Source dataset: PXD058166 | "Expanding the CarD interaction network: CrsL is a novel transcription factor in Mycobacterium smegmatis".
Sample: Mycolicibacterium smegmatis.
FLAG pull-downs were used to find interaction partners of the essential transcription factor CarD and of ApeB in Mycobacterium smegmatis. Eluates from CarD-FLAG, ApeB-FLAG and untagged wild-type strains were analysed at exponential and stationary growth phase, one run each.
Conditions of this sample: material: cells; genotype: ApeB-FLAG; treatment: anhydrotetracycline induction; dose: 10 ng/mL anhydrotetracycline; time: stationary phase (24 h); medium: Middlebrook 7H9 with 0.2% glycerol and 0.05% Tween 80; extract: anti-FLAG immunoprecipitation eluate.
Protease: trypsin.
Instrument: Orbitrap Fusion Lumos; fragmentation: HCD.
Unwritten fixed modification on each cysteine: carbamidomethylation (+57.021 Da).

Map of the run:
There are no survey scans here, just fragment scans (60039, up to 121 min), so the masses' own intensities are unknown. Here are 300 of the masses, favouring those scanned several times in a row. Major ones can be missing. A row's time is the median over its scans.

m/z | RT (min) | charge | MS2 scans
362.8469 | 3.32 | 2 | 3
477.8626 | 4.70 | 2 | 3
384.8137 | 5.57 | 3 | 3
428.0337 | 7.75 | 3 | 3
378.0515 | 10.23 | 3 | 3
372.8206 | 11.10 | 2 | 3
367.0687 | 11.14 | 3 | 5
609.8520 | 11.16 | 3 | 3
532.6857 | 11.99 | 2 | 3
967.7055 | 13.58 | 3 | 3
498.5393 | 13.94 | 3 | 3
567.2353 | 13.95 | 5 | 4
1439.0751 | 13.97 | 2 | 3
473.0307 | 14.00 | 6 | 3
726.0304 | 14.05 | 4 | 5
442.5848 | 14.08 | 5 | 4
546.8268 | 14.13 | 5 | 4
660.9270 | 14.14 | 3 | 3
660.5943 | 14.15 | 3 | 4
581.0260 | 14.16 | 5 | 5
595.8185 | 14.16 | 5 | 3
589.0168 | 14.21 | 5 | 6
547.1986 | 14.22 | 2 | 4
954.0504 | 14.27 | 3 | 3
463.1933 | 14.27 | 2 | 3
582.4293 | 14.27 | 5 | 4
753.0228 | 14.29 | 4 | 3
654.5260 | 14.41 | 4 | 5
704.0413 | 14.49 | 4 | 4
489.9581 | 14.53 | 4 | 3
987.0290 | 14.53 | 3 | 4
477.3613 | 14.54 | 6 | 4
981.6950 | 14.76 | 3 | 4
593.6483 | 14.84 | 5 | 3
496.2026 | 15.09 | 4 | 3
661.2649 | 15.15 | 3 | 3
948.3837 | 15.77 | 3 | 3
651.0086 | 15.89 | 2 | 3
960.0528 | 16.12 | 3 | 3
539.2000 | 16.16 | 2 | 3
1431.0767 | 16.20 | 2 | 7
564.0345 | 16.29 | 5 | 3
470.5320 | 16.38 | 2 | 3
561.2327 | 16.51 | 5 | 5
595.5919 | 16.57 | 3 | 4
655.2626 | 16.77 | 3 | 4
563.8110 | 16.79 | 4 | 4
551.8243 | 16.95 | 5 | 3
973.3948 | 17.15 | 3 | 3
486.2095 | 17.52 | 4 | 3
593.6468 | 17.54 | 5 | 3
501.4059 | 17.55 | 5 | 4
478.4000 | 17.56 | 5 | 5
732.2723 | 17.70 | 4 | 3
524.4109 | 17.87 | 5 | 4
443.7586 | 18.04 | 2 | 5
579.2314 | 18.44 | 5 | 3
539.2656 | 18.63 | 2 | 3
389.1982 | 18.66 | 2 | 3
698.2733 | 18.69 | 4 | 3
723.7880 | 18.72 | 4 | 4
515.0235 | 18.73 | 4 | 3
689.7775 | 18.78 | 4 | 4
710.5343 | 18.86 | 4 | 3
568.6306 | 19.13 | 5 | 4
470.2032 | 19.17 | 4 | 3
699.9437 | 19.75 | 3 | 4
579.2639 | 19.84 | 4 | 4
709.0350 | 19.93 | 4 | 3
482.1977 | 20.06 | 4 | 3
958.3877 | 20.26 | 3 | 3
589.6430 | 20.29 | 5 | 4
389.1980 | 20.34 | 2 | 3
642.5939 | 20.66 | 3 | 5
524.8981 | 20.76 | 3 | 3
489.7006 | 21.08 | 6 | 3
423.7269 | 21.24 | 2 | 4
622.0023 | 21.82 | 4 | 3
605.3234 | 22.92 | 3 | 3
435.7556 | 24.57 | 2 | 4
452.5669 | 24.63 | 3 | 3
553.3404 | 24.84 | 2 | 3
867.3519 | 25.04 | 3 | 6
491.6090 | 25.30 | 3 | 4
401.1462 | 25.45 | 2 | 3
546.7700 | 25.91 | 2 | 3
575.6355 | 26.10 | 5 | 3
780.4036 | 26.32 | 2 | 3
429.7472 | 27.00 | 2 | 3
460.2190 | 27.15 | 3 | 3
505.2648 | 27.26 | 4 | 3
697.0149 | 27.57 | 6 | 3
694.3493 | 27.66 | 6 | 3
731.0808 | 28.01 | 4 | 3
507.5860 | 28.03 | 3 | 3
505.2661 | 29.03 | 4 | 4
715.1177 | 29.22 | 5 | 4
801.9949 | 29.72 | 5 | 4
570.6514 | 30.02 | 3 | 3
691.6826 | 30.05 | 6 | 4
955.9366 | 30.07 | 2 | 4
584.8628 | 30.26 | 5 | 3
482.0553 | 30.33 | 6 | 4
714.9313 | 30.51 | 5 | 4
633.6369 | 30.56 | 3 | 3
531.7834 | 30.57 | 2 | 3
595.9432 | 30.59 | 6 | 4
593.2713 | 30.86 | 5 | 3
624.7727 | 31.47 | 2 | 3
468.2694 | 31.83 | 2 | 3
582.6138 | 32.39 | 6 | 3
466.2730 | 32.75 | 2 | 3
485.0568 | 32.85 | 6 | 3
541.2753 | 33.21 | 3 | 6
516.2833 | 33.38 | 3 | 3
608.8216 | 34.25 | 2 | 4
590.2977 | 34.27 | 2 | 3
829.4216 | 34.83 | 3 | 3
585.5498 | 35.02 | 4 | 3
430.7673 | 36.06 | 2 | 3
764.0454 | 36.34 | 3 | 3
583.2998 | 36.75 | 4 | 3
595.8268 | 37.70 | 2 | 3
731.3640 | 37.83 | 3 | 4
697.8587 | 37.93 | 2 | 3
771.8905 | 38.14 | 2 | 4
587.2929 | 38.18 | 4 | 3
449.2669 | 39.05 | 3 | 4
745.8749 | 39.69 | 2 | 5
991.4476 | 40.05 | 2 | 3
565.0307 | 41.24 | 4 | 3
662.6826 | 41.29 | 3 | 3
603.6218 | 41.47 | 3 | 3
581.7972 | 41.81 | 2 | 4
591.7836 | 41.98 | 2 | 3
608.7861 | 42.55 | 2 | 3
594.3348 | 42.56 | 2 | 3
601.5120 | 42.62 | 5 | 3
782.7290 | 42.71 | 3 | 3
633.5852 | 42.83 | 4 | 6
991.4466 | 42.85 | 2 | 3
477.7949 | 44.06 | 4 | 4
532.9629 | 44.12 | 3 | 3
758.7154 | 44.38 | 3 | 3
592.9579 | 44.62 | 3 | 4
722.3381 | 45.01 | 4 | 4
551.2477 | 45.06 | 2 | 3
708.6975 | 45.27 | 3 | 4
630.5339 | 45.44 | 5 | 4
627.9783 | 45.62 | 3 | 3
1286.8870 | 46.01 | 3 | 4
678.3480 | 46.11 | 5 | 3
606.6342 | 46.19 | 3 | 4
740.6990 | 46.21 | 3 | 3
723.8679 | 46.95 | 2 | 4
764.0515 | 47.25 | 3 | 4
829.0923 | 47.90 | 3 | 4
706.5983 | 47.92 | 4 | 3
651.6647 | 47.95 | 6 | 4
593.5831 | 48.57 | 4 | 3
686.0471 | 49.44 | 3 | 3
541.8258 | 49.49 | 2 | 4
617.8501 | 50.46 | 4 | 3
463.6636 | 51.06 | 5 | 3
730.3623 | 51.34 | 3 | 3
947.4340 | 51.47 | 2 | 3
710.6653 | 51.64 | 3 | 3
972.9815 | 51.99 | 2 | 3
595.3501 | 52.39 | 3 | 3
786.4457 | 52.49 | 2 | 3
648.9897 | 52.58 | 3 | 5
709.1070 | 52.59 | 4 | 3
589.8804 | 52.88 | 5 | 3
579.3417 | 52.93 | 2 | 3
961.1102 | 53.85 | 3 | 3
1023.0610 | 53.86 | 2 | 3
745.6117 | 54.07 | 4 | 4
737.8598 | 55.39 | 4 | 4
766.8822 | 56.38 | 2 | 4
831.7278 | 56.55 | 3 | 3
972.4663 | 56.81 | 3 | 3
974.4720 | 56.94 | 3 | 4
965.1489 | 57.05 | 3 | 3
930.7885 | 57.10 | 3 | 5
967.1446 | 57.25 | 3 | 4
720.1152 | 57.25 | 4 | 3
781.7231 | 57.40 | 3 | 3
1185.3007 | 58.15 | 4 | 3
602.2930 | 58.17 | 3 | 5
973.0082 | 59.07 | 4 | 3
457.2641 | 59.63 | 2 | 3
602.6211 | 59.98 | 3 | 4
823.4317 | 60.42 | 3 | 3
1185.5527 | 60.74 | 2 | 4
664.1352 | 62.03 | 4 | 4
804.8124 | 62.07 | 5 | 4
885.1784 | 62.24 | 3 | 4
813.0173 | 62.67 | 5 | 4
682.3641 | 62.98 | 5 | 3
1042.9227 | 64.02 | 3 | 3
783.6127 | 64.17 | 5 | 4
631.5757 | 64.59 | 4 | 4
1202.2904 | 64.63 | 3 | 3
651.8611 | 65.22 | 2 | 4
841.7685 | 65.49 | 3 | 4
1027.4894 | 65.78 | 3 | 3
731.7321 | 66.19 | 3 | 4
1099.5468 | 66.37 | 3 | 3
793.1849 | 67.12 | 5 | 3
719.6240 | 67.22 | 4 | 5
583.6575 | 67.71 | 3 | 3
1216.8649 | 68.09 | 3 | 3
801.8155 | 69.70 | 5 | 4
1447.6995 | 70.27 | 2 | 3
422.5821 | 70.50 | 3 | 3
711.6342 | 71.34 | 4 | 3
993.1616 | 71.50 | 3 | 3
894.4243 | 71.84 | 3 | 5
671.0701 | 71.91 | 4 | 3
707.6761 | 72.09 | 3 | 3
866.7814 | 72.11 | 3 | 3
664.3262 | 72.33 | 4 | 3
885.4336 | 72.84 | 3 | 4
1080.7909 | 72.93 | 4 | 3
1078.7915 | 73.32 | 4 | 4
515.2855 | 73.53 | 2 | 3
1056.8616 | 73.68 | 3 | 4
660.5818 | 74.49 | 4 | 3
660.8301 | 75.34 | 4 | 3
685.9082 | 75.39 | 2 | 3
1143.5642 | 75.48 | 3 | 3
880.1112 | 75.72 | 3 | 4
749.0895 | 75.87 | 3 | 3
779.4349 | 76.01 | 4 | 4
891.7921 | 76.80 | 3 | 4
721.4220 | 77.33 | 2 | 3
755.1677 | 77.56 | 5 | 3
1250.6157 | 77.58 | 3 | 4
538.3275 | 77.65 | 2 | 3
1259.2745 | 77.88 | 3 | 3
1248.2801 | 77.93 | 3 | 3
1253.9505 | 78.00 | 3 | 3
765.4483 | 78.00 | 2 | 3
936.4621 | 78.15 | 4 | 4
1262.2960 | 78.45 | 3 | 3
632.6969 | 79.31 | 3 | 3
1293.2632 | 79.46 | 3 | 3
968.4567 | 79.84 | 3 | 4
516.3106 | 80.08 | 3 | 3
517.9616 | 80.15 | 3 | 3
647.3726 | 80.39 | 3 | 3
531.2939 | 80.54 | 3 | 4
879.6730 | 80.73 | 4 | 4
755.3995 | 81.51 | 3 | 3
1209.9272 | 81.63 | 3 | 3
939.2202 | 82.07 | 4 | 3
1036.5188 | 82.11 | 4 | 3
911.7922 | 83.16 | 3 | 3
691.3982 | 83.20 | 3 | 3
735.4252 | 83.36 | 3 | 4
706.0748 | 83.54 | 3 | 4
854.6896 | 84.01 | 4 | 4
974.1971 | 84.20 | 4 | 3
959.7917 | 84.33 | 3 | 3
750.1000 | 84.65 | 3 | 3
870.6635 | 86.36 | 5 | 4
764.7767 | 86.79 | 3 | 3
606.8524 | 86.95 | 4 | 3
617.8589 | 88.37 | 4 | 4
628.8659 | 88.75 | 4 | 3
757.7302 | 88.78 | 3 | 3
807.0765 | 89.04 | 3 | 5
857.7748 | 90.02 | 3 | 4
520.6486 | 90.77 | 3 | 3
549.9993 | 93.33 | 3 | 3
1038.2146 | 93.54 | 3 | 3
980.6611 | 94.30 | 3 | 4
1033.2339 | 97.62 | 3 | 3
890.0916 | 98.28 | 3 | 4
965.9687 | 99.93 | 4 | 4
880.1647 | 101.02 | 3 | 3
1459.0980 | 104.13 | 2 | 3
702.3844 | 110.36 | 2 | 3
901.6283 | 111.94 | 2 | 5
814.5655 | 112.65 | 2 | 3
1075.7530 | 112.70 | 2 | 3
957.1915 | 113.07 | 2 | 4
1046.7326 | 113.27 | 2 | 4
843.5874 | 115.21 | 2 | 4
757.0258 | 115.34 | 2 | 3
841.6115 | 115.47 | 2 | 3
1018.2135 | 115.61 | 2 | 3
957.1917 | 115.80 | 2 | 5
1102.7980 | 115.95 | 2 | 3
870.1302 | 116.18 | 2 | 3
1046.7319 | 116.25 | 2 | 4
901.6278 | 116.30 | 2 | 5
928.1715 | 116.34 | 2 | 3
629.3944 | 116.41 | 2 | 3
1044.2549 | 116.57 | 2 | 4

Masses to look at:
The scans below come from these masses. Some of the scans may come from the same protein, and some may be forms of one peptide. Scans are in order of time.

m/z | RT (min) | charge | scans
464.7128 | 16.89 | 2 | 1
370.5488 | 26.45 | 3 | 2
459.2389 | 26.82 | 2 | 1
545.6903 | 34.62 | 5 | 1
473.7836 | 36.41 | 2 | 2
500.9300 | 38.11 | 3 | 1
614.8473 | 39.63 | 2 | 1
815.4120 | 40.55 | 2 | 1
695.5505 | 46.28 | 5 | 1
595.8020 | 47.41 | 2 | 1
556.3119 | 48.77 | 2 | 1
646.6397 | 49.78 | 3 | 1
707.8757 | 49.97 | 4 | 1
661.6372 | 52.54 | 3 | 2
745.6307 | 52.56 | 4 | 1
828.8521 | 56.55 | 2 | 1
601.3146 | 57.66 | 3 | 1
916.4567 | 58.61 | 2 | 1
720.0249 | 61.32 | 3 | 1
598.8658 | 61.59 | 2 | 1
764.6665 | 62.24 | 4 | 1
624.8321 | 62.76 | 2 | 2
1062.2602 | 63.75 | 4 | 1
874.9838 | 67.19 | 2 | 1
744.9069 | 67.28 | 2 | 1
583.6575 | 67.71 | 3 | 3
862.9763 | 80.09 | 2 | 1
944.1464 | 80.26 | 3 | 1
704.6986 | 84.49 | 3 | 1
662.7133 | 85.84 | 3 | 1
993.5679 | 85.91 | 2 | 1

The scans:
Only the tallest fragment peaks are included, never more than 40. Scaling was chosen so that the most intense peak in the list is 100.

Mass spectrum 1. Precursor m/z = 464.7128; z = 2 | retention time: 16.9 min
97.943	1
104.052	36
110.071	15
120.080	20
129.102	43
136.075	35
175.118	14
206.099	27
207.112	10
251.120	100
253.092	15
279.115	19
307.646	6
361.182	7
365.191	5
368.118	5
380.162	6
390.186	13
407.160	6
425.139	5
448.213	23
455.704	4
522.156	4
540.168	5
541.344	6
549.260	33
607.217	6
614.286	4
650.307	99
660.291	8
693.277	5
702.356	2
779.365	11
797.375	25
What each peak is: y1 +R 175.118, y3 +GE 361.182, y4 +S 448.213, y5 +T 549.260, y6 +T 650.307, y7 +F 797.375, b2 +MF 279.115, b3 +T 380.162, y7-H2O 779.365, y7-H2O(2+) 390.186, a2 251.120, p-H2O(2+) 455.704, imm(M) 104.052, imm(F) 120.080
Plausible peptides:
  MFTTSGER | 99%
Source protein: Transmembrane protein (MSMEI_3598, I7GA82)

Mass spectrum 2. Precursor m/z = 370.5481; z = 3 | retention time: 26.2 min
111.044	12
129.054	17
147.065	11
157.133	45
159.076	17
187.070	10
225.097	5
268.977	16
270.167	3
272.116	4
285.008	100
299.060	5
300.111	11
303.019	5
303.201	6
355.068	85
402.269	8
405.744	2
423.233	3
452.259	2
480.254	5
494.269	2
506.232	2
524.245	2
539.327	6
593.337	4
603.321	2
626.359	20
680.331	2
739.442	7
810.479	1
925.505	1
What each peak is: y3 +GVK 303.201, y4 +V 402.269, y5 +H 539.327, y5(2+) 270.167, y6 +S 626.359, y7 +L 739.442, y8 +A 810.479, y8(2+) 405.744, y9 +D 925.505, a2 157.133
Plausible peptides:
  AIDALSHVGVK | 99%
Source protein: CobQ/CobB/MinD/ParA nucleotide binding domain-containing protein (MSMEG_0067, A0QNJ7)

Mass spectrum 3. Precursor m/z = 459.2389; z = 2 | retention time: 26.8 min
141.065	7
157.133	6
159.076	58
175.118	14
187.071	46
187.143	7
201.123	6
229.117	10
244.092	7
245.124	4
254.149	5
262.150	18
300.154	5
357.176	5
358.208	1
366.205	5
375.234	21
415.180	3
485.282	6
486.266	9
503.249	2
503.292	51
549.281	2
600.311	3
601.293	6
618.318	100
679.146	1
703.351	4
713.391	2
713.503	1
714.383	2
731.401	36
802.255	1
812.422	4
What each peak is: y1 +R 175.118, y2 +S 262.150, y3 +I 375.234, y4 +Q 503.292, y5 +D 618.318, y6 +L 731.401, y6(2+) 366.205, b2 +DA 187.071, b3 +L 300.154, b4 +D 415.180, y2-NH3 245.124, y3-NH3 358.208, y4-H2O 485.282, y4-NH3 486.266, y5-H2O 600.311, y5-NH3 601.293, y6-H2O 713.391, a2 159.076, internal IS 201.123, internal LD 229.117, internal DQ 244.092, internal LDQ 357.176
Plausible peptides:
  DALDQISR | 99%
Source protein: Transmembrane protein (MSMEI_3598, I7GA82)

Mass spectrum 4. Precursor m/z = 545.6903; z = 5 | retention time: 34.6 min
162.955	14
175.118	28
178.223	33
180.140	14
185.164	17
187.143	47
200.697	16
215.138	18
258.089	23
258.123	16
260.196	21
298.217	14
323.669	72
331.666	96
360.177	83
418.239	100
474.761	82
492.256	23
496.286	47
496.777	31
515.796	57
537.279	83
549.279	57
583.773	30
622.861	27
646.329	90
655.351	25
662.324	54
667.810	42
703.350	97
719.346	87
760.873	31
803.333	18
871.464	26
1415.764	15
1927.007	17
What each peak is: y2 +LK 260.196, y3(2+) +I 187.143, y9(2+) 515.796, y11(2+) +TI 622.861, y16(2+) 871.464
Plausible peptides:
  LFHSSEPGKPVDDATITVDRDAILK | 60%
Source protein: CobQ/CobB/MinD/ParA nucleotide binding domain-containing protein (MSMEG_0067, A0QNJ7), if the peptide is right

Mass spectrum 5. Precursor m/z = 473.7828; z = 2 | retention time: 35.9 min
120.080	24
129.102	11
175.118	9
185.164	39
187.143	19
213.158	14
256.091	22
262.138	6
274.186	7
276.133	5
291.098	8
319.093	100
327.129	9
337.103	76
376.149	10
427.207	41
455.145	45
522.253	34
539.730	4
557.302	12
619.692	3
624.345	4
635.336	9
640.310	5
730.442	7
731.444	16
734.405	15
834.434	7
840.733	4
What each peak is: y2 +DK 262.138, y4 +PY 522.253, y5 +L 635.336, y6 +V 734.405, b2 +VI 213.158, y1-H2O 129.102, a2 185.164, internal PYD 376.149
Plausible peptides:
  VIVLPYDK | 98%
Source protein: CobQ/CobB/MinD/ParA nucleotide binding domain-containing protein (MSMEG_0067, A0QNJ7)

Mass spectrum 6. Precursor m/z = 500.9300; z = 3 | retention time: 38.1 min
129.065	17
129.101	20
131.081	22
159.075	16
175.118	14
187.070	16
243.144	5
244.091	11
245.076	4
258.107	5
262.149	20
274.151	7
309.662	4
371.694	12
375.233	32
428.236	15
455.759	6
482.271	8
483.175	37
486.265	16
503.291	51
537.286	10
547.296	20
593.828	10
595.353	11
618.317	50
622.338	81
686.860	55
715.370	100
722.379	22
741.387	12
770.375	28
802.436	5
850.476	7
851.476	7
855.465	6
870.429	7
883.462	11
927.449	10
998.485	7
Compared with scan 3, the neutral mass is about 583.30 Da heavier. The peaks in common include scan 3's y1, y2, y3, y4 and y5. Shifted by that mass: scan 3's b2 to 770.375 (b8 here), b3 to 883.462 (b9 here), b4 to 998.485 (b10 here).
What each peak is: y1 +R 175.118, y2 +S 262.149, y3 +I 375.233, y4 +Q 503.291, y5 +D 618.317, y5(2+) 309.662, y7 +AL 802.436, y9(2+) +RD 537.286, y10(2+) +L 593.828, y11(2+) +G 622.338, y12(2+) +E 686.860, y13(2+) +G 715.370, b2 +AG 129.065, b3 +E 258.107, b8 770.375, b9 +L 883.462, b10 +D 998.485, y4-NH3 486.265, y4-H2O(2+) 243.144, a9 855.465, internal GE-CO 159.075, internal GE 187.070, internal DQ 244.091
Plausible peptides:
  AGEGLRDALDQISR | 99%
Source protein: Transmembrane protein (MSMEI_3598, I7GA82)

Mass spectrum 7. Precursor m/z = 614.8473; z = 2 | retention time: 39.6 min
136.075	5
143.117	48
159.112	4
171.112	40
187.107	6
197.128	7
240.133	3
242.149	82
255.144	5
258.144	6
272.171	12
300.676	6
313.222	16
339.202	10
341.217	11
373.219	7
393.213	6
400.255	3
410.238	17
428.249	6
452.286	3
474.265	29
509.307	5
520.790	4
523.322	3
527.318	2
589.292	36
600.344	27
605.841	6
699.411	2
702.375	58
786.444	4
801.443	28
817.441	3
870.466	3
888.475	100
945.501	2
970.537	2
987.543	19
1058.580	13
What each peak is: y2 +PR 272.171, y3 +T 373.219, y4 +T 474.265, y5 +D 589.292, y6 +L 702.375, y7 +V 801.443, y8 +S 888.475, y9 +V 987.543, y10 +A 1058.580, b2 +GI 171.112, b3 +A 242.149, b4 +V 341.217, b5 +S 428.249, b6 +V 527.318, y2-NH3 255.144, y8-H2O 870.466, y10-H2O(2+) 520.790, b5-H2O 410.238, b6-H2O 509.307, a2 143.117, a4 313.222, a5 400.255, p-H2O(2+) 605.841, internal VS-CO 159.112, internal VS 187.107, internal AVS-H2O 240.133, internal AVS 258.144
Plausible peptides:
  GIAVSVLDTTPR | 99%
Source protein: Transmembrane protein (MSMEI_3598, I7GA82)

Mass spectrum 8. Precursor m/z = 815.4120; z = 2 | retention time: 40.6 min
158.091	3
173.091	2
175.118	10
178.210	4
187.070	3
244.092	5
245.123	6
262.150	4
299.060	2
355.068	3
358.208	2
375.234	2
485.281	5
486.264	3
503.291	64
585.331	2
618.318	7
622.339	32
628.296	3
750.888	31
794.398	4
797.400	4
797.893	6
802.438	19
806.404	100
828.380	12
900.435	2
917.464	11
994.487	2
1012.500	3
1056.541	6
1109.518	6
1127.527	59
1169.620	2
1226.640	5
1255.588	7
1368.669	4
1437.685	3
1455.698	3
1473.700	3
Against scan 6, this peptide measures about 129.04 Da heavier. The peaks in common include scan 6's y1, y2, y3, y4, y5, y7 and y11(2+). Moved by the same mass: that scan's b9 to 1012.500 (b10 here), b10 to 1127.527 (b11 here).
What each peak is: y1 +R 175.118, y2 +S 262.150, y3 +I 375.234, y4 +Q 503.291, y5 +D 618.318, y7 +AL 802.438, y8 +D 917.464, y11(2+) +GLR 622.339, y14(2+) +AGE 750.888, b8 828.380, b10 +AL 1012.500, b11 +D 1127.527, b12 +Q 1255.588, b12(2+) 628.296, b13 +I 1368.669, b14 +S 1455.698, y1-NH3 158.091, y2-NH3 245.123, y3-NH3 358.208, y4-H2O 485.281, y4-NH3 486.264, y8-NH3 900.435, y9-NH3 1056.541, y10-NH3 1169.620, y11-NH3 1226.640, b10-H2O 994.487, b11-H2O 1109.518, b14-H2O 1437.685, a2 173.091, p-H2O(2+) 806.404, internal GE 187.070, internal DQ 244.092
Plausible peptides:
  EAGEGLRDALDQISR | 99%
Source protein: Transmembrane protein (MSMEI_3598, I7GA82)

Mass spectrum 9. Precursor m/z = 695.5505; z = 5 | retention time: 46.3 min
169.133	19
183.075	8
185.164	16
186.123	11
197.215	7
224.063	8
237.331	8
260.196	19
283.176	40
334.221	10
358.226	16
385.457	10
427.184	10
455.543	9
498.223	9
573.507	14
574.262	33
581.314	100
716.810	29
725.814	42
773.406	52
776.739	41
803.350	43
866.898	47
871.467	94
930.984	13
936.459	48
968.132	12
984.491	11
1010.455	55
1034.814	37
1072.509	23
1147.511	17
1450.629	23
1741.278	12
What each peak is: y2 +LK 260.196, y6(2+) 358.226, y14(2+) 773.406, y16(2+) +PV 871.467, y16(3+) 581.314, b8 1010.455, b9 +H 1147.511, b9(2+) 574.262, b12 +SSE 1450.629, b12(2+) 725.814, b15(2+) +PGK 866.898, b2-H2O 183.075, b12-H2O(2+) 716.810, internal GK 186.123, internal PGK 283.176, internal PVDD 427.184
Plausible peptides:
  [+42.0106]-SADYDRLFHSSEPGKPVDDATITVDRDAILK | 60%
Source protein: CobQ/CobB/MinD/ParA nucleotide binding domain-containing protein (MSMEG_0067, A0QNJ7), if the peptide is right

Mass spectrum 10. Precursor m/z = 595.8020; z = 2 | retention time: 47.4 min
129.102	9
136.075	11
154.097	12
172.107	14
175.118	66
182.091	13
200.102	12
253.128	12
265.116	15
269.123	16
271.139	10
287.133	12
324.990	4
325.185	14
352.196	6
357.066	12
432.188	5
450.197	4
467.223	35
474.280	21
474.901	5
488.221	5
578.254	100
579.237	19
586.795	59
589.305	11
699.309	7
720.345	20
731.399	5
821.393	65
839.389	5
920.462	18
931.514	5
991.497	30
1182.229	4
What each peak is: y1 +R 175.118, y3 +WL 474.280, y4 +D 589.305, y5 +M 720.345, y6 +T 821.393, y7 +V 920.462, y8 +A 991.497, b2 +QA 200.102, b3 +A 271.139, b2-H2O 182.091, b3-H2O 253.128, b4-H2O 352.196, b7-H2O 699.309, a2 172.107, p-H2O(2+) 586.795
Plausible peptides:
  QAAVTMDWLR | 99%
Source protein: CobQ/CobB/MinD/ParA nucleotide binding domain-containing protein (MSMEG_0067, A0QNJ7)

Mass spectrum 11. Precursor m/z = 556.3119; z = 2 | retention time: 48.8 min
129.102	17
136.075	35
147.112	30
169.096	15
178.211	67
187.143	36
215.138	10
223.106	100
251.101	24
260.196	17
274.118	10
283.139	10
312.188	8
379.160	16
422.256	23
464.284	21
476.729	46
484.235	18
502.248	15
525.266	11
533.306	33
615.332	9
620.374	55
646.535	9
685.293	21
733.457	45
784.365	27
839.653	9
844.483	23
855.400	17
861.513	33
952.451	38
What each peak is: y1 +K 147.112, y2 +L 260.196, y4 +FG 464.284, y6 +GV 620.374, y7 +I 733.457, y8 +Q 861.513, b2 +SY 251.101, b3 +Q 379.160, y1-H2O 129.102, y8-NH3 844.483, a2 223.106, imm(Y) 136.075
Plausible peptides:
  SYQIGVFGLK | 99%
Source protein: CobQ/CobB/MinD/ParA nucleotide binding domain-containing protein (MSMEG_0067, A0QNJ7)

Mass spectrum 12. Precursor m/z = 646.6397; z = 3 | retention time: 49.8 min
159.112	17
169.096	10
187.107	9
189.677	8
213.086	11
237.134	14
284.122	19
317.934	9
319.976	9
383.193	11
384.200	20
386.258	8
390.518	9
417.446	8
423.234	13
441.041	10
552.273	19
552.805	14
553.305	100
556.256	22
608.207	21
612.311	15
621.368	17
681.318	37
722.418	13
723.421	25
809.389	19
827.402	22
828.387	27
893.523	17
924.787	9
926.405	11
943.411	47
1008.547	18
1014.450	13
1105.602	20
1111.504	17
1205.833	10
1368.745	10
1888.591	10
What each peak is: y3 +TFR 423.234, y4 +E 552.273, y5 +E 681.318, y6 +F 828.387, y7 +D 943.411, y8 +A 1014.450, y9 +P 1111.504, y9(2+) 556.256, b2 +VH 237.134, b3 +F 384.200, b5 +LD 612.311, b7 +QS 827.402, b7-H2O 809.389, internal PA 169.096, internal PAD 284.122
Plausible peptides:
  VHFLDQSPADFEETFR | 99%
Source protein: Oxidoreductase, short chain dehydrogenase/reductase family protein (MSMEG_5966, A0R4V4)

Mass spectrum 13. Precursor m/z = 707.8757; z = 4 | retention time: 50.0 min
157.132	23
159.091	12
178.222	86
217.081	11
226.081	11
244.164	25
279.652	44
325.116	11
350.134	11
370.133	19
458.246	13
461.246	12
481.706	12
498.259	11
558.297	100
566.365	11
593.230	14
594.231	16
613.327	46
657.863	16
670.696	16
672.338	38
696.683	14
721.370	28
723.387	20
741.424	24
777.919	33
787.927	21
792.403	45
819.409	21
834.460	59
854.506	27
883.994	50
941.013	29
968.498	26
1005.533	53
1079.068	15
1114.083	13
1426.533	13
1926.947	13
What each peak is: y4 461.246, y5 +P 558.297, y5(2+) 279.652, y6 +N 672.338, y7 +F 819.409, b14(2+) 777.919, b15(2+) +L 834.460, b16(2+) +V 883.994, b17(2+) +N 941.013, b18(2+) +E 1005.533, b18(3+) 670.696, b19(2+) +F 1079.068
Plausible peptides:
  GIAAEIDRVRYPNVLVNEFNPGQTR | 90%
Source protein: Oxidoreductase, short chain dehydrogenase/reductase family protein (MSMEG_5966, A0R4V4)

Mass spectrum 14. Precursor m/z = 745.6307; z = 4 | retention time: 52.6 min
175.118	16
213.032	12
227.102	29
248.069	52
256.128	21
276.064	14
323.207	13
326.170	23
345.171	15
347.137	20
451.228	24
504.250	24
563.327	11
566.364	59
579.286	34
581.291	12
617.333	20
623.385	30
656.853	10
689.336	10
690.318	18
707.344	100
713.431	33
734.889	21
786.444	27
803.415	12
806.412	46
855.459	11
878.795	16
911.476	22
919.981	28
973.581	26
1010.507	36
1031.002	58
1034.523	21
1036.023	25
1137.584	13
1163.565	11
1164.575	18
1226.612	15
What each peak is: y1 +R 175.118, y3 +FE 451.228, y4 +Q 579.286, y5 +Q 707.344, y6 +V 806.412, y8 +DL 1034.523, y9 +E 1163.565, y11(2+) +DV 689.336, y18(2+) 1036.023, y24(3+) 911.476, b2 +SC 248.069, b3 +V 347.137, b9 1010.507, b11 +PG 1164.575, b19(2+) 1031.002, y5-NH3 690.318, y5-H2O(2+) 345.171, internal TPG 256.128
Plausible peptides:
  SCVVINHVTPGKPNVDVEDLVQQFER | 99%
Source protein: CobQ/CobB/MinD/ParA nucleotide binding domain-containing protein (MSMEG_0067, A0QNJ7)

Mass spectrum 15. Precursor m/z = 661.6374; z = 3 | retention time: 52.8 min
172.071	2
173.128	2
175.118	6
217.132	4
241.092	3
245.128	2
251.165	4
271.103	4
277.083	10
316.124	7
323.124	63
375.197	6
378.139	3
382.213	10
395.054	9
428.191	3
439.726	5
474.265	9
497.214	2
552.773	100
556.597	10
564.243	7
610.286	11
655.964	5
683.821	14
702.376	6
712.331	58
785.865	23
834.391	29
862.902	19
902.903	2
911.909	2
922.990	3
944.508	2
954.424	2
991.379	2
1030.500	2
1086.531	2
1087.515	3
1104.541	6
What each peak is: y1 +R 175.118, y4(2+) +RVA 251.165, y6(2+) +FD 382.213, y7(2+) +D 439.726, y9 +PE 1104.541, y9(2+) 552.773, y10(2+) +D 610.286, y11(2+) +F 683.821, y12(2+) +G 712.331, y13(2+) +F 785.865, y14(2+) +P 834.391, y15(2+) +G 862.902, b4 316.124, y9-H2O 1086.531, y9-NH3 1087.515, b3-H2O 241.092, p-NH3(3+) 655.964, internal GN 172.071, internal PF-CO 217.132, internal PF 245.128, internal PFGFD 564.243
Plausible peptides:
  SGNGPFGFDPEDFDRVAR | 99%
Source protein: Transmembrane protein (MSMEI_3598, I7GA82)

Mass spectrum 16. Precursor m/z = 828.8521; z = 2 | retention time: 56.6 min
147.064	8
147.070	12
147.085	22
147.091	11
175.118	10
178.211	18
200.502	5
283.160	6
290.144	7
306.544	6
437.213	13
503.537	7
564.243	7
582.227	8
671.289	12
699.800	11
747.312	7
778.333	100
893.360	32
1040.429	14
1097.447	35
Compared with scan 15, this peptide measures about 326.20 Da lighter. Shared peaks include scan 15's y1. Moved by the same mass, divided by the ion's charge: that scan's y9 to 778.333 (y6 here), y14(2+) to 671.289 (y11(2+) here), y15(2+) to 699.800 (y12(2+) here).
What each peak is: y1 +R 175.118, y2 +D 290.144, y3 +F 437.213, y6 +PED 778.333, y7 +D 893.360, y8 +F 1040.429, y9 +G 1097.447, y11(2+) +PF 671.289, y12(2+) +G 699.800, b8-NH3 747.312, internal PFGFD 564.243
Plausible peptides:
  SGNGPFGFDPEDFDR | 99%
Source protein: Transmembrane protein (MSMEI_3598, I7GA82)

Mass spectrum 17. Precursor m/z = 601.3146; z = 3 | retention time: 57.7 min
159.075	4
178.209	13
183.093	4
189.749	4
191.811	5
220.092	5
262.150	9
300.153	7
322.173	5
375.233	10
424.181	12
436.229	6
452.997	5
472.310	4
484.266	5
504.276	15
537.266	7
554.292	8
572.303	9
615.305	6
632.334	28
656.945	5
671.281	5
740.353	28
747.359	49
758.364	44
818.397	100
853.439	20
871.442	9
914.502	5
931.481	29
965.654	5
What each peak is: y2 +SR 262.150, y3 +L 375.233, y4 +E 504.276, y5 +Q 632.334, y6 +D 747.359, y7 +A 818.397, y8 +L 931.481, b6 572.303, b8 +AD 758.364, b9 +L 871.442, y5-NH3 615.305, b6-H2O 554.292, b8-H2O 740.353, b9-H2O 853.439, internal SA 159.075, internal IAD 300.153
Plausible peptides:
  QSAATIADLLADQELSR | 99%
Source protein: CobQ/CobB/MinD/ParA nucleotide binding domain-containing protein (MSMEG_0067, A0QNJ7)

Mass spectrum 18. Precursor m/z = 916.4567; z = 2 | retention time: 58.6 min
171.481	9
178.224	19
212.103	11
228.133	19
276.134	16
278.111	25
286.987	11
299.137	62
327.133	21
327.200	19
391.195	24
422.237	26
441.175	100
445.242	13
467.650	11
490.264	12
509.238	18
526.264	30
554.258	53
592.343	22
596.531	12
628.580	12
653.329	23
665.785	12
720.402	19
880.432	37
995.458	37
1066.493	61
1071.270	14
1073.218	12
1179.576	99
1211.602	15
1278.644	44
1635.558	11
What each peak is: y3 +FQK 422.237, y5 +GL 592.343, y7 +GA 720.402, y8 +C 880.432, y9 +D 995.458, y10 +A 1066.493, y11 +L 1179.576, y12 +V 1278.644, b2 +YY 327.133, b3 +N 441.175, b4 +L 554.258, b5 +V 653.329, a2 299.137, a4 526.264, internal NL 228.133, internal FQ 276.134, internal YN 278.111, internal NLV 327.200, internal YNL 391.195, internal YNLV 490.264
Plausible peptides:
  YYNLVLADCGAGLFQK | 99%
Source protein: CobQ/CobB/MinD/ParA nucleotide binding domain-containing protein (MSMEG_0067, A0QNJ7)

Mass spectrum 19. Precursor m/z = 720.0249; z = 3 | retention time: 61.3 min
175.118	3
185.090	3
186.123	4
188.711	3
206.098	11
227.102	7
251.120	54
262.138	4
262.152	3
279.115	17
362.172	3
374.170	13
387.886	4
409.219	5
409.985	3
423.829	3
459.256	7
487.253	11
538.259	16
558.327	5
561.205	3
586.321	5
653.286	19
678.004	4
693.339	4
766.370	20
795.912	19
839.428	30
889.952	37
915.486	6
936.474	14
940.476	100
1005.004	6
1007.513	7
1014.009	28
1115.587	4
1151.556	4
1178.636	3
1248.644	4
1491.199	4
What each peak is: y1 +R 175.118, y2 +S 262.152, y3 +F 409.219, y4 +E 538.259, y5 +D 653.286, y6 +L 766.370, y8 +GL 936.474, y9 +A 1007.513, y12 +AGL 1248.644, y15(2+) +GER 795.912, y16(2+) +S 839.428, y17(2+) +T 889.952, y18(2+) +T 940.476, y19(2+) +F 1014.009, b2 +MF 279.115, b11 1151.556, y19-H2O(2+) 1005.004, a2 251.120
Plausible peptides:
  MFTTSGERAGLAGLLDEFSR | 99%
Source protein: Transmembrane protein (MSMEI_3598, I7GA82)

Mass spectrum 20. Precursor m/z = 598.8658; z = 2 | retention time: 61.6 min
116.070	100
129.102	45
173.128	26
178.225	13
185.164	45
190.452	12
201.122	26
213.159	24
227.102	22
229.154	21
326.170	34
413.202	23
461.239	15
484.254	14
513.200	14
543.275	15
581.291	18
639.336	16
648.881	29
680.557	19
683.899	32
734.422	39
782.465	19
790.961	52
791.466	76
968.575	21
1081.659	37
What each peak is: y1 +P 116.070, y2 +L 229.154, b2 +IS 201.122, b5 +VEN 543.275, b9 968.575, b10 +L 1081.659, b6-NH3 639.336, a2 173.128
Plausible peptides:
  ISVENLIAKLP | 90%
Source protein: Coproheme decarboxylase (chdC, A0QW25)

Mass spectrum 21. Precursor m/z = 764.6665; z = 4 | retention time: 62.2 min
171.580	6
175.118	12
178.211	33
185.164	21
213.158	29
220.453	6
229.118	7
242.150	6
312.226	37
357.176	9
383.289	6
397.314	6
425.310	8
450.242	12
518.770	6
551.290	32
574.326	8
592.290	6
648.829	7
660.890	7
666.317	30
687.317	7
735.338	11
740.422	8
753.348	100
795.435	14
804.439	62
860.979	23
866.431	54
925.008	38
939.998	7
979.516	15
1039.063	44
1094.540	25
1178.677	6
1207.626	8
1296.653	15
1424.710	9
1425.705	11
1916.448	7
What each peak is: y1 +R 175.118, y3 +FQ 450.242, y4 +T 551.290, y5 +D 666.317, y6 +S 753.348, y7 +L 866.431, y8 +L 979.516, y9 +D 1094.540, y10 +L 1207.626, b2 +VI 213.158, b3 +V 312.226, b4 +L 425.310, b10 1178.677, b12(2+) +AA 660.890, b15(2+) +GTE 804.439, b16(2+) +I 860.979, b16(3+) 574.326, b17(2+) +Q 925.008, b19(2+) +LD 1039.063, y6-H2O 735.338, b15-H2O(2+) 795.435, a2 185.164, a4 397.314, internal LD 229.118, internal IQ 242.150, internal QLD 357.176
Plausible peptides:
  VIVLPYDKHIAAGTEIQLDLLSDTFQR | 99%
Source protein: CobQ/CobB/MinD/ParA nucleotide binding domain-containing protein (MSMEG_0067, A0QNJ7)

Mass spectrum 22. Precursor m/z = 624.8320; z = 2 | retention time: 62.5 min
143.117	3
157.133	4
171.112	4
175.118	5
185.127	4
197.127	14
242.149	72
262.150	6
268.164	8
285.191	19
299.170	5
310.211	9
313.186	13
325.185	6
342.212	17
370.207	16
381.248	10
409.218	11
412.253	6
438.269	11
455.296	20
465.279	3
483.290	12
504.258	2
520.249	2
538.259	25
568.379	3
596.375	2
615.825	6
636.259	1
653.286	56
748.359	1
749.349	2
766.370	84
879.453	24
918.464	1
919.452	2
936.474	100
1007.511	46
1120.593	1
Compared with scan 19, this peptide measures about 909.40 Da lighter. The peaks in common include scan 19's y1, y2, y3, y4, y5, y6, y8 and y9. Moved by the same mass: scan 19's b11 to 242.149 (b3 here).
What each peak is: y1 +R 175.118, y2 +S 262.150, y3 +F 409.218, y4 +E 538.259, y5 +D 653.286, y6 +L 766.370, y7 +L 879.453, y8 +G 936.474, y9 +A 1007.511, y9(2+) 504.258, y10 +L 1120.593, b3 +AGL 242.149, b4 +A 313.186, b5 +G 370.207, b6 +L 483.290, b7 +L 596.375, y4-H2O 520.249, y5-NH3 636.259, y6-H2O 748.359, y6-NH3 749.349, y8-H2O 918.464, y8-NH3 919.452, b6-H2O 465.279, a4 285.191, a5 342.212, a6 455.296, a7 568.379, p-H2O(2+) 615.825, internal GL-CO 143.117, internal LA-CO 157.133, internal GL 171.112, internal LA 185.127, internal GLAG 299.170
Plausible peptides:
  AGLAGLLDEFSR | 99%
Source protein: Transmembrane protein (MSMEI_3598, I7GA82)

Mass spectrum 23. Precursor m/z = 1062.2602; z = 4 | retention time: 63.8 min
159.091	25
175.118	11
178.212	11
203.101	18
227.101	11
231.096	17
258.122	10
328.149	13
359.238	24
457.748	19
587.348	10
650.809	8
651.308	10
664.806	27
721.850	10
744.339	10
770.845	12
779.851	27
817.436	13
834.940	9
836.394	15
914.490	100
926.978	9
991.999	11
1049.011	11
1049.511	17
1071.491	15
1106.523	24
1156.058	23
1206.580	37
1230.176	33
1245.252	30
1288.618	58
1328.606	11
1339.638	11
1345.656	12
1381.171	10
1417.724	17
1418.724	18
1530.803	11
What each peak is: y1 +R 175.118, y3 +AL 359.238, y5 +LD 587.348, y7 +TE 817.436, y8 +P 914.490, y8(2+) 457.748, y12 1417.724, y13 +I 1530.803, y17(2+) 926.978, y19(2+) +DE 1049.011, y20(2+) +D 1106.523, y21(2+) +V 1156.058, y22(2+) +T 1206.580, b2 +TE 231.096, b3 +P 328.149, b14(2+) 744.339, b15(2+) +A 779.851, b16(2+) +I 836.394, b15-H2O(2+) 770.845, a2 203.101, internal EP 227.101, internal WA 258.122, imm(W) 159.091, y19(2+) 13C 1049.511, y12 13C 1418.724
Plausible peptides:
  TEPETTGEKGDGVWAIYTVDDEGGAHIEQVFPTELDALR | 90%
Source protein: Transmembrane protein (MSMEI_3598, I7GA82)

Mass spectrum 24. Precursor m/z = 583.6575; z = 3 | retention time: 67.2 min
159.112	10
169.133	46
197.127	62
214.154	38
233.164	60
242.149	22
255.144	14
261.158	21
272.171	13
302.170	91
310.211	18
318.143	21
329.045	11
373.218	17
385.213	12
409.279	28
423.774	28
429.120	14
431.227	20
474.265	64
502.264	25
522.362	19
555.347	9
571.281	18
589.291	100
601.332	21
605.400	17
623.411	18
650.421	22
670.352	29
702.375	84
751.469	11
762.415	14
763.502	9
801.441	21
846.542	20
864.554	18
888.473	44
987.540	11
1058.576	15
Compared with scan 7, the neutral mass is about 520.27 Da heavier. Shared peaks include that scan's y3, y4, y5, y6, y7, y8, y9 and y10. Shifted by that mass: that scan's b3 to 762.415 (b7 here).
What each peak is: y2 +PR 272.171, y3 +T 373.218, y4 +T 474.265, y5 +D 589.291, y6 +L 702.375, y7 +V 801.441, y8 +S 888.473, y9 +V 987.540, y10 +A 1058.576, b2 +FL 261.158, b7 762.415, y2-NH3 255.144, y5-H2O 571.281, a2 233.164, internal GIA 242.149, internal PYG 318.143, internal LPYG 431.227, internal PYGIA 502.264, internal PYGIAV 601.332
Plausible peptides:
  FLPYGIAVSVLDTTPR | 99%
Source protein: Transmembrane protein (MSMEI_3598, I7GA82)

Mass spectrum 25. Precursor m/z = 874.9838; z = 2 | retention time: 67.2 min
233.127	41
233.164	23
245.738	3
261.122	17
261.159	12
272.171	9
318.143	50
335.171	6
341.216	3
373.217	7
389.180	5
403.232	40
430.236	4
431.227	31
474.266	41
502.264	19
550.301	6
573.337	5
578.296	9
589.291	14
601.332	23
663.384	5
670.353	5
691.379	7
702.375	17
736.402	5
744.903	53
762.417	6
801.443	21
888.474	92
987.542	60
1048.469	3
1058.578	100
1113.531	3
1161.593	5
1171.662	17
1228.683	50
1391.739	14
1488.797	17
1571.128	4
Same neutral mass as scan 24, at another charge and at about the same time. Shared peaks include that scan's y3, y4, y5, y6, y7, y8, y9 and y10.
What each peak is: y2 +PR 272.171, y3 +T 373.217, y4 +T 474.266, y5 +D 589.291, y6 +L 702.375, y7 +V 801.443, y8 +S 888.474, y9 +V 987.542, y10 +A 1058.578, y11 +I 1171.662, y12 +G 1228.683, y13 +Y 1391.739, y14 +P 1488.797, y14(2+) 744.903, b2 +FL 261.159, b5 +PYG 578.296, b6 +I 691.379, b7 +A 762.417, a2 233.164, a5 550.301, a6 663.384, internal PY-CO 233.127, internal PY 261.122, internal PYG 318.143, internal GIAV 341.216, internal LPYG 431.227, internal PYGIA 502.264, internal PYGIAV 601.332
Plausible peptides:
  FLPYGIAVSVLDTTPR | 99%
Source protein: Transmembrane protein (MSMEI_3598, I7GA82)

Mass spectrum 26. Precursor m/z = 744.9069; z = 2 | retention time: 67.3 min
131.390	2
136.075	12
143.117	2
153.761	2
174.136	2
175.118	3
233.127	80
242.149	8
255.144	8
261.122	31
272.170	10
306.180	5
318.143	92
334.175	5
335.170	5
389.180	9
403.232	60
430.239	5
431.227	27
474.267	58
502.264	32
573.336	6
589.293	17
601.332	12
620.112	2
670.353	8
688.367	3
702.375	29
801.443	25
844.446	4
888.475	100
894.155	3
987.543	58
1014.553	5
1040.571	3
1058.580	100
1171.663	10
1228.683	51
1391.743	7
Compared with scan 7, this peptide measures about 260.12 Da heavier. The peaks in common include that scan's y2, y4, y5, y6, y7, y8, y9 and y10. Moved by the same mass: scan 7's b2 to 431.227 (b4 here), b3 to 502.264 (b5 here), b4 to 601.332 (b6 here), b5 to 688.367 (b7 here).
What each peak is: y1 +R 175.118, y2 +P 272.170, y4 +TT 474.267, y5 +D 589.293, y6 +L 702.375, y7 +V 801.443, y8 +S 888.475, y9 +V 987.543, y10 +A 1058.580, y11 +I 1171.663, y12 +G 1228.683, y13 +Y 1391.743, b2 +PY 261.122, b3 +G 318.143, b4 +I 431.227, b5 +A 502.264, b6 +V 601.332, b7 +S 688.367, y2-NH3 255.144, y10-H2O 1040.571, b7-H2O 670.353, a2 233.127, a4 403.232, a6 573.336, internal GIA 242.149, internal YGI 334.175, imm(Y) 136.075
Plausible peptides:
  PYGIAVSVLDTTPR | 99%
Source protein: Transmembrane protein (MSMEI_3598, I7GA82)

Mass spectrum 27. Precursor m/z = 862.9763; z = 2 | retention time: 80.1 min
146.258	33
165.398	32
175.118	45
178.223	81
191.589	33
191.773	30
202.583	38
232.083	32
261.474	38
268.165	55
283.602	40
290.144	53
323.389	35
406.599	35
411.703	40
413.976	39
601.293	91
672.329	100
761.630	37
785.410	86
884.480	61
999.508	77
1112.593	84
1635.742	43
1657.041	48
What each peak is: y1 +R 175.118, y2 +D 290.144, y5 +PVD 601.293, y6 +A 672.329, y7 +L 785.410, y8 +V 884.480, y9 +D 999.508, y10 +I 1112.593, b3-H2O 268.165
Plausible peptides:
  ATLIDVIDVLAPVDDR | 99%
Source protein: Transcription regulator, TetR family (MSMEI_5692, I7G913)

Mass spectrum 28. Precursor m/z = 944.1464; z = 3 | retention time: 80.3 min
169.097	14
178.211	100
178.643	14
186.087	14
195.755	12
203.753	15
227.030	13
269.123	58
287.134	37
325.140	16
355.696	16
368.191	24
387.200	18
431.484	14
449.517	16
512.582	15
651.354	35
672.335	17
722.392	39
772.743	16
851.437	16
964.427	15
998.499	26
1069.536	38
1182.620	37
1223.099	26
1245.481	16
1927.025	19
What each peak is: y5 651.354, y6 +A 722.392, y7 +E 851.437, y8 +F 998.499, y9 +A 1069.536, y10 +L 1182.620, b2 +AN 186.087, b3 +T 287.134, b3-H2O 269.123, b4-H2O 368.191, internal PA 169.097, internal PAFA 387.200
Plausible peptides:
  ANTVPAFALGDYEWILAFEAPELHR | 90%
Source protein: Coproheme decarboxylase (chdC, A0QW25)

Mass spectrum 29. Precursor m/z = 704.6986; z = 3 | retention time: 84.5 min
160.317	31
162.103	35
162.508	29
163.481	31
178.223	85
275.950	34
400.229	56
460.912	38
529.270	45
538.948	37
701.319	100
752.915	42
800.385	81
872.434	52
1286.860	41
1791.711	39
What each peak is: y4 400.229, y5 +E 529.270, y7 +GD 701.319, y8 +V 800.385, b9 872.434
Plausible peptides:
  GAESTAEILVDLLVGDEPGAR | 90%
Source protein: Transcription regulator, TetR family (MSMEI_5692, I7G913)

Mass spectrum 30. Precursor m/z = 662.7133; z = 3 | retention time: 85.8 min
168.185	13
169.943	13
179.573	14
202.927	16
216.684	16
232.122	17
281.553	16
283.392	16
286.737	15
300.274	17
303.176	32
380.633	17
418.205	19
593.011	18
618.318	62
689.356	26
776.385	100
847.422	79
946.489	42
What each peak is: y3 +GAR 303.176, y4 +D 418.205, y6 +SI 618.318, y7 +A 689.356, y8 +S 776.385, y9 +A 847.422, y10 +V 946.489
Plausible peptides:
  GVLSTISGLVIVASASIDGAR | 90%
Source protein: CobQ/CobB/MinD/ParA nucleotide binding domain-containing protein (MSMEG_0067, A0QNJ7)

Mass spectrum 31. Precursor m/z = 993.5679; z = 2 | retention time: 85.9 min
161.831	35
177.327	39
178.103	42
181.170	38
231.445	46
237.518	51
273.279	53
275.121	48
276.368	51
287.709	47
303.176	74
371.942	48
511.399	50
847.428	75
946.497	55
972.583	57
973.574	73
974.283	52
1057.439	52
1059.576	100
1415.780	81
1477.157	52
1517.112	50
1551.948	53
The same neutral mass as scan 30, in a different charge state and at about the same time. Recurring here: scan 30's y3, y9 and y10.
What each peak is: y3 +GAR 303.176, y9 847.428, y10 +V 946.497, y11 +I 1059.576, y15 1415.780
Plausible peptides:
  GVLSTISGLVIVASASIDGAR | 90%
Source protein: CobQ/CobB/MinD/ParA nucleotide binding domain-containing protein (MSMEG_0067, A0QNJ7)

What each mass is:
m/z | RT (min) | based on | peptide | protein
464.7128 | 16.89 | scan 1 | MFTTSGER | Transmembrane protein (I7GA82)
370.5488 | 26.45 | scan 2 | AIDALSHVGVK | CobQ/CobB/MinD/ParA nucleotide binding domain-containing protein (A0QNJ7)
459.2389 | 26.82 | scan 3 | DALDQISR | Transmembrane protein (I7GA82)
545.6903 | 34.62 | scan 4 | LFHSSEPGKPVDDATITVDRDAILK (uncertain) | CobQ/CobB/MinD/ParA nucleotide binding domain-containing protein (A0QNJ7), if the peptide is right
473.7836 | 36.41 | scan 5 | VIVLPYDK | CobQ/CobB/MinD/ParA nucleotide binding domain-containing protein (A0QNJ7)
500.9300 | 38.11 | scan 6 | AGEGLRDALDQISR | Transmembrane protein (I7GA82)
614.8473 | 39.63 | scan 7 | GIAVSVLDTTPR | Transmembrane protein (I7GA82)
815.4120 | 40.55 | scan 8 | EAGEGLRDALDQISR | Transmembrane protein (I7GA82)
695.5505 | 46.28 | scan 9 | [+42.0106]-SADYDRLFHSSEPGKPVDDATITVDRDAILK (uncertain) | CobQ/CobB/MinD/ParA nucleotide binding domain-containing protein (A0QNJ7), if the peptide is right
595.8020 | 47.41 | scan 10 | QAAVTMDWLR | CobQ/CobB/MinD/ParA nucleotide binding domain-containing protein (A0QNJ7)
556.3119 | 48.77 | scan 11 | SYQIGVFGLK | CobQ/CobB/MinD/ParA nucleotide binding domain-containing protein (A0QNJ7)
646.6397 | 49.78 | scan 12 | VHFLDQSPADFEETFR | Oxidoreductase, short chain dehydrogenase/reductase family protein (A0R4V4)
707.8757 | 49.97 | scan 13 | GIAAEIDRVRYPNVLVNEFNPGQTR | Oxidoreductase, short chain dehydrogenase/reductase family protein (A0R4V4)
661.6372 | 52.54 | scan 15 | SGNGPFGFDPEDFDRVAR | Transmembrane protein (I7GA82)
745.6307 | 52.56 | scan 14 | SCVVINHVTPGKPNVDVEDLVQQFER | CobQ/CobB/MinD/ParA nucleotide binding domain-containing protein (A0QNJ7)
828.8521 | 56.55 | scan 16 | SGNGPFGFDPEDFDR | Transmembrane protein (I7GA82)
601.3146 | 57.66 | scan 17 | QSAATIADLLADQELSR | CobQ/CobB/MinD/ParA nucleotide binding domain-containing protein (A0QNJ7)
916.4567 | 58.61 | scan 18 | YYNLVLADCGAGLFQK | CobQ/CobB/MinD/ParA nucleotide binding domain-containing protein (A0QNJ7)
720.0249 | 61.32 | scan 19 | MFTTSGERAGLAGLLDEFSR | Transmembrane protein (I7GA82)
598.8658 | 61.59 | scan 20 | ISVENLIAKLP | chdC
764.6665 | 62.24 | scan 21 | VIVLPYDKHIAAGTEIQLDLLSDTFQR | CobQ/CobB/MinD/ParA nucleotide binding domain-containing protein (A0QNJ7)
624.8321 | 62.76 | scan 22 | AGLAGLLDEFSR | Transmembrane protein (I7GA82)
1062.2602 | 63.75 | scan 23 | TEPETTGEKGDGVWAIYTVDDEGGAHIEQVFPTELDALR | Transmembrane protein (I7GA82)
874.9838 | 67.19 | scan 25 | FLPYGIAVSVLDTTPR | Transmembrane protein (I7GA82)
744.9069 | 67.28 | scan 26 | PYGIAVSVLDTTPR | Transmembrane protein (I7GA82)
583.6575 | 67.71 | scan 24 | FLPYGIAVSVLDTTPR | Transmembrane protein (I7GA82)
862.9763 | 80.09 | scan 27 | ATLIDVIDVLAPVDDR | Transcription regulator, TetR family (I7G913)
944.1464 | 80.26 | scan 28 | ANTVPAFALGDYEWILAFEAPELHR | chdC
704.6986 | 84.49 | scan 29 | GAESTAEILVDLLVGDEPGAR | Transcription regulator, TetR family (I7G913)
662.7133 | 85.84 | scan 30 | GVLSTISGLVIVASASIDGAR | CobQ/CobB/MinD/ParA nucleotide binding domain-containing protein (A0QNJ7)
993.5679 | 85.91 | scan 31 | GVLSTISGLVIVASASIDGAR | CobQ/CobB/MinD/ParA nucleotide binding domain-containing protein (A0QNJ7)

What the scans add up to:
- Scans 1, 3, 6, 7, 8, 15, 16, 19, 22, 23, 24, 25 and 26: 12 peptides of Transmembrane protein (MSMEI_3598, I7GA82). These scans cover residues 2-54, 60-98 and 112-127 of its 143 residues.
- Scans 2, 5, 10, 11, 14, 17, 18, 21, 30 and 31: 9 peptides of CobQ/CobB/MinD/ParA nucleotide binding domain-containing protein (MSMEG_0067, A0QNJ7). These scans cover residues 168-178, 224-233, 276-292, 337-352, 356-386, 397-422 and 429-455 of its 474 residues. Scans 4 and 9 may belong here too.
- Scans 12 and 13: 2 peptides of Oxidoreductase, short chain dehydrogenase/reductase family protein (MSMEG_5966, A0R4V4). These scans cover residues 93-108 and 164-188 of its 254 residues.
- Scans 20 and 28: 2 peptides of Coproheme decarboxylase (chdC, A0QW25). These scans cover residues 168-192 and 221-231 of its 231 residues.
- Scans 27 and 29: 2 peptides of Transcription regulator, TetR family (MSMEI_5692, I7G913). These scans cover residues 90-110 and 190-205 of its 209 residues.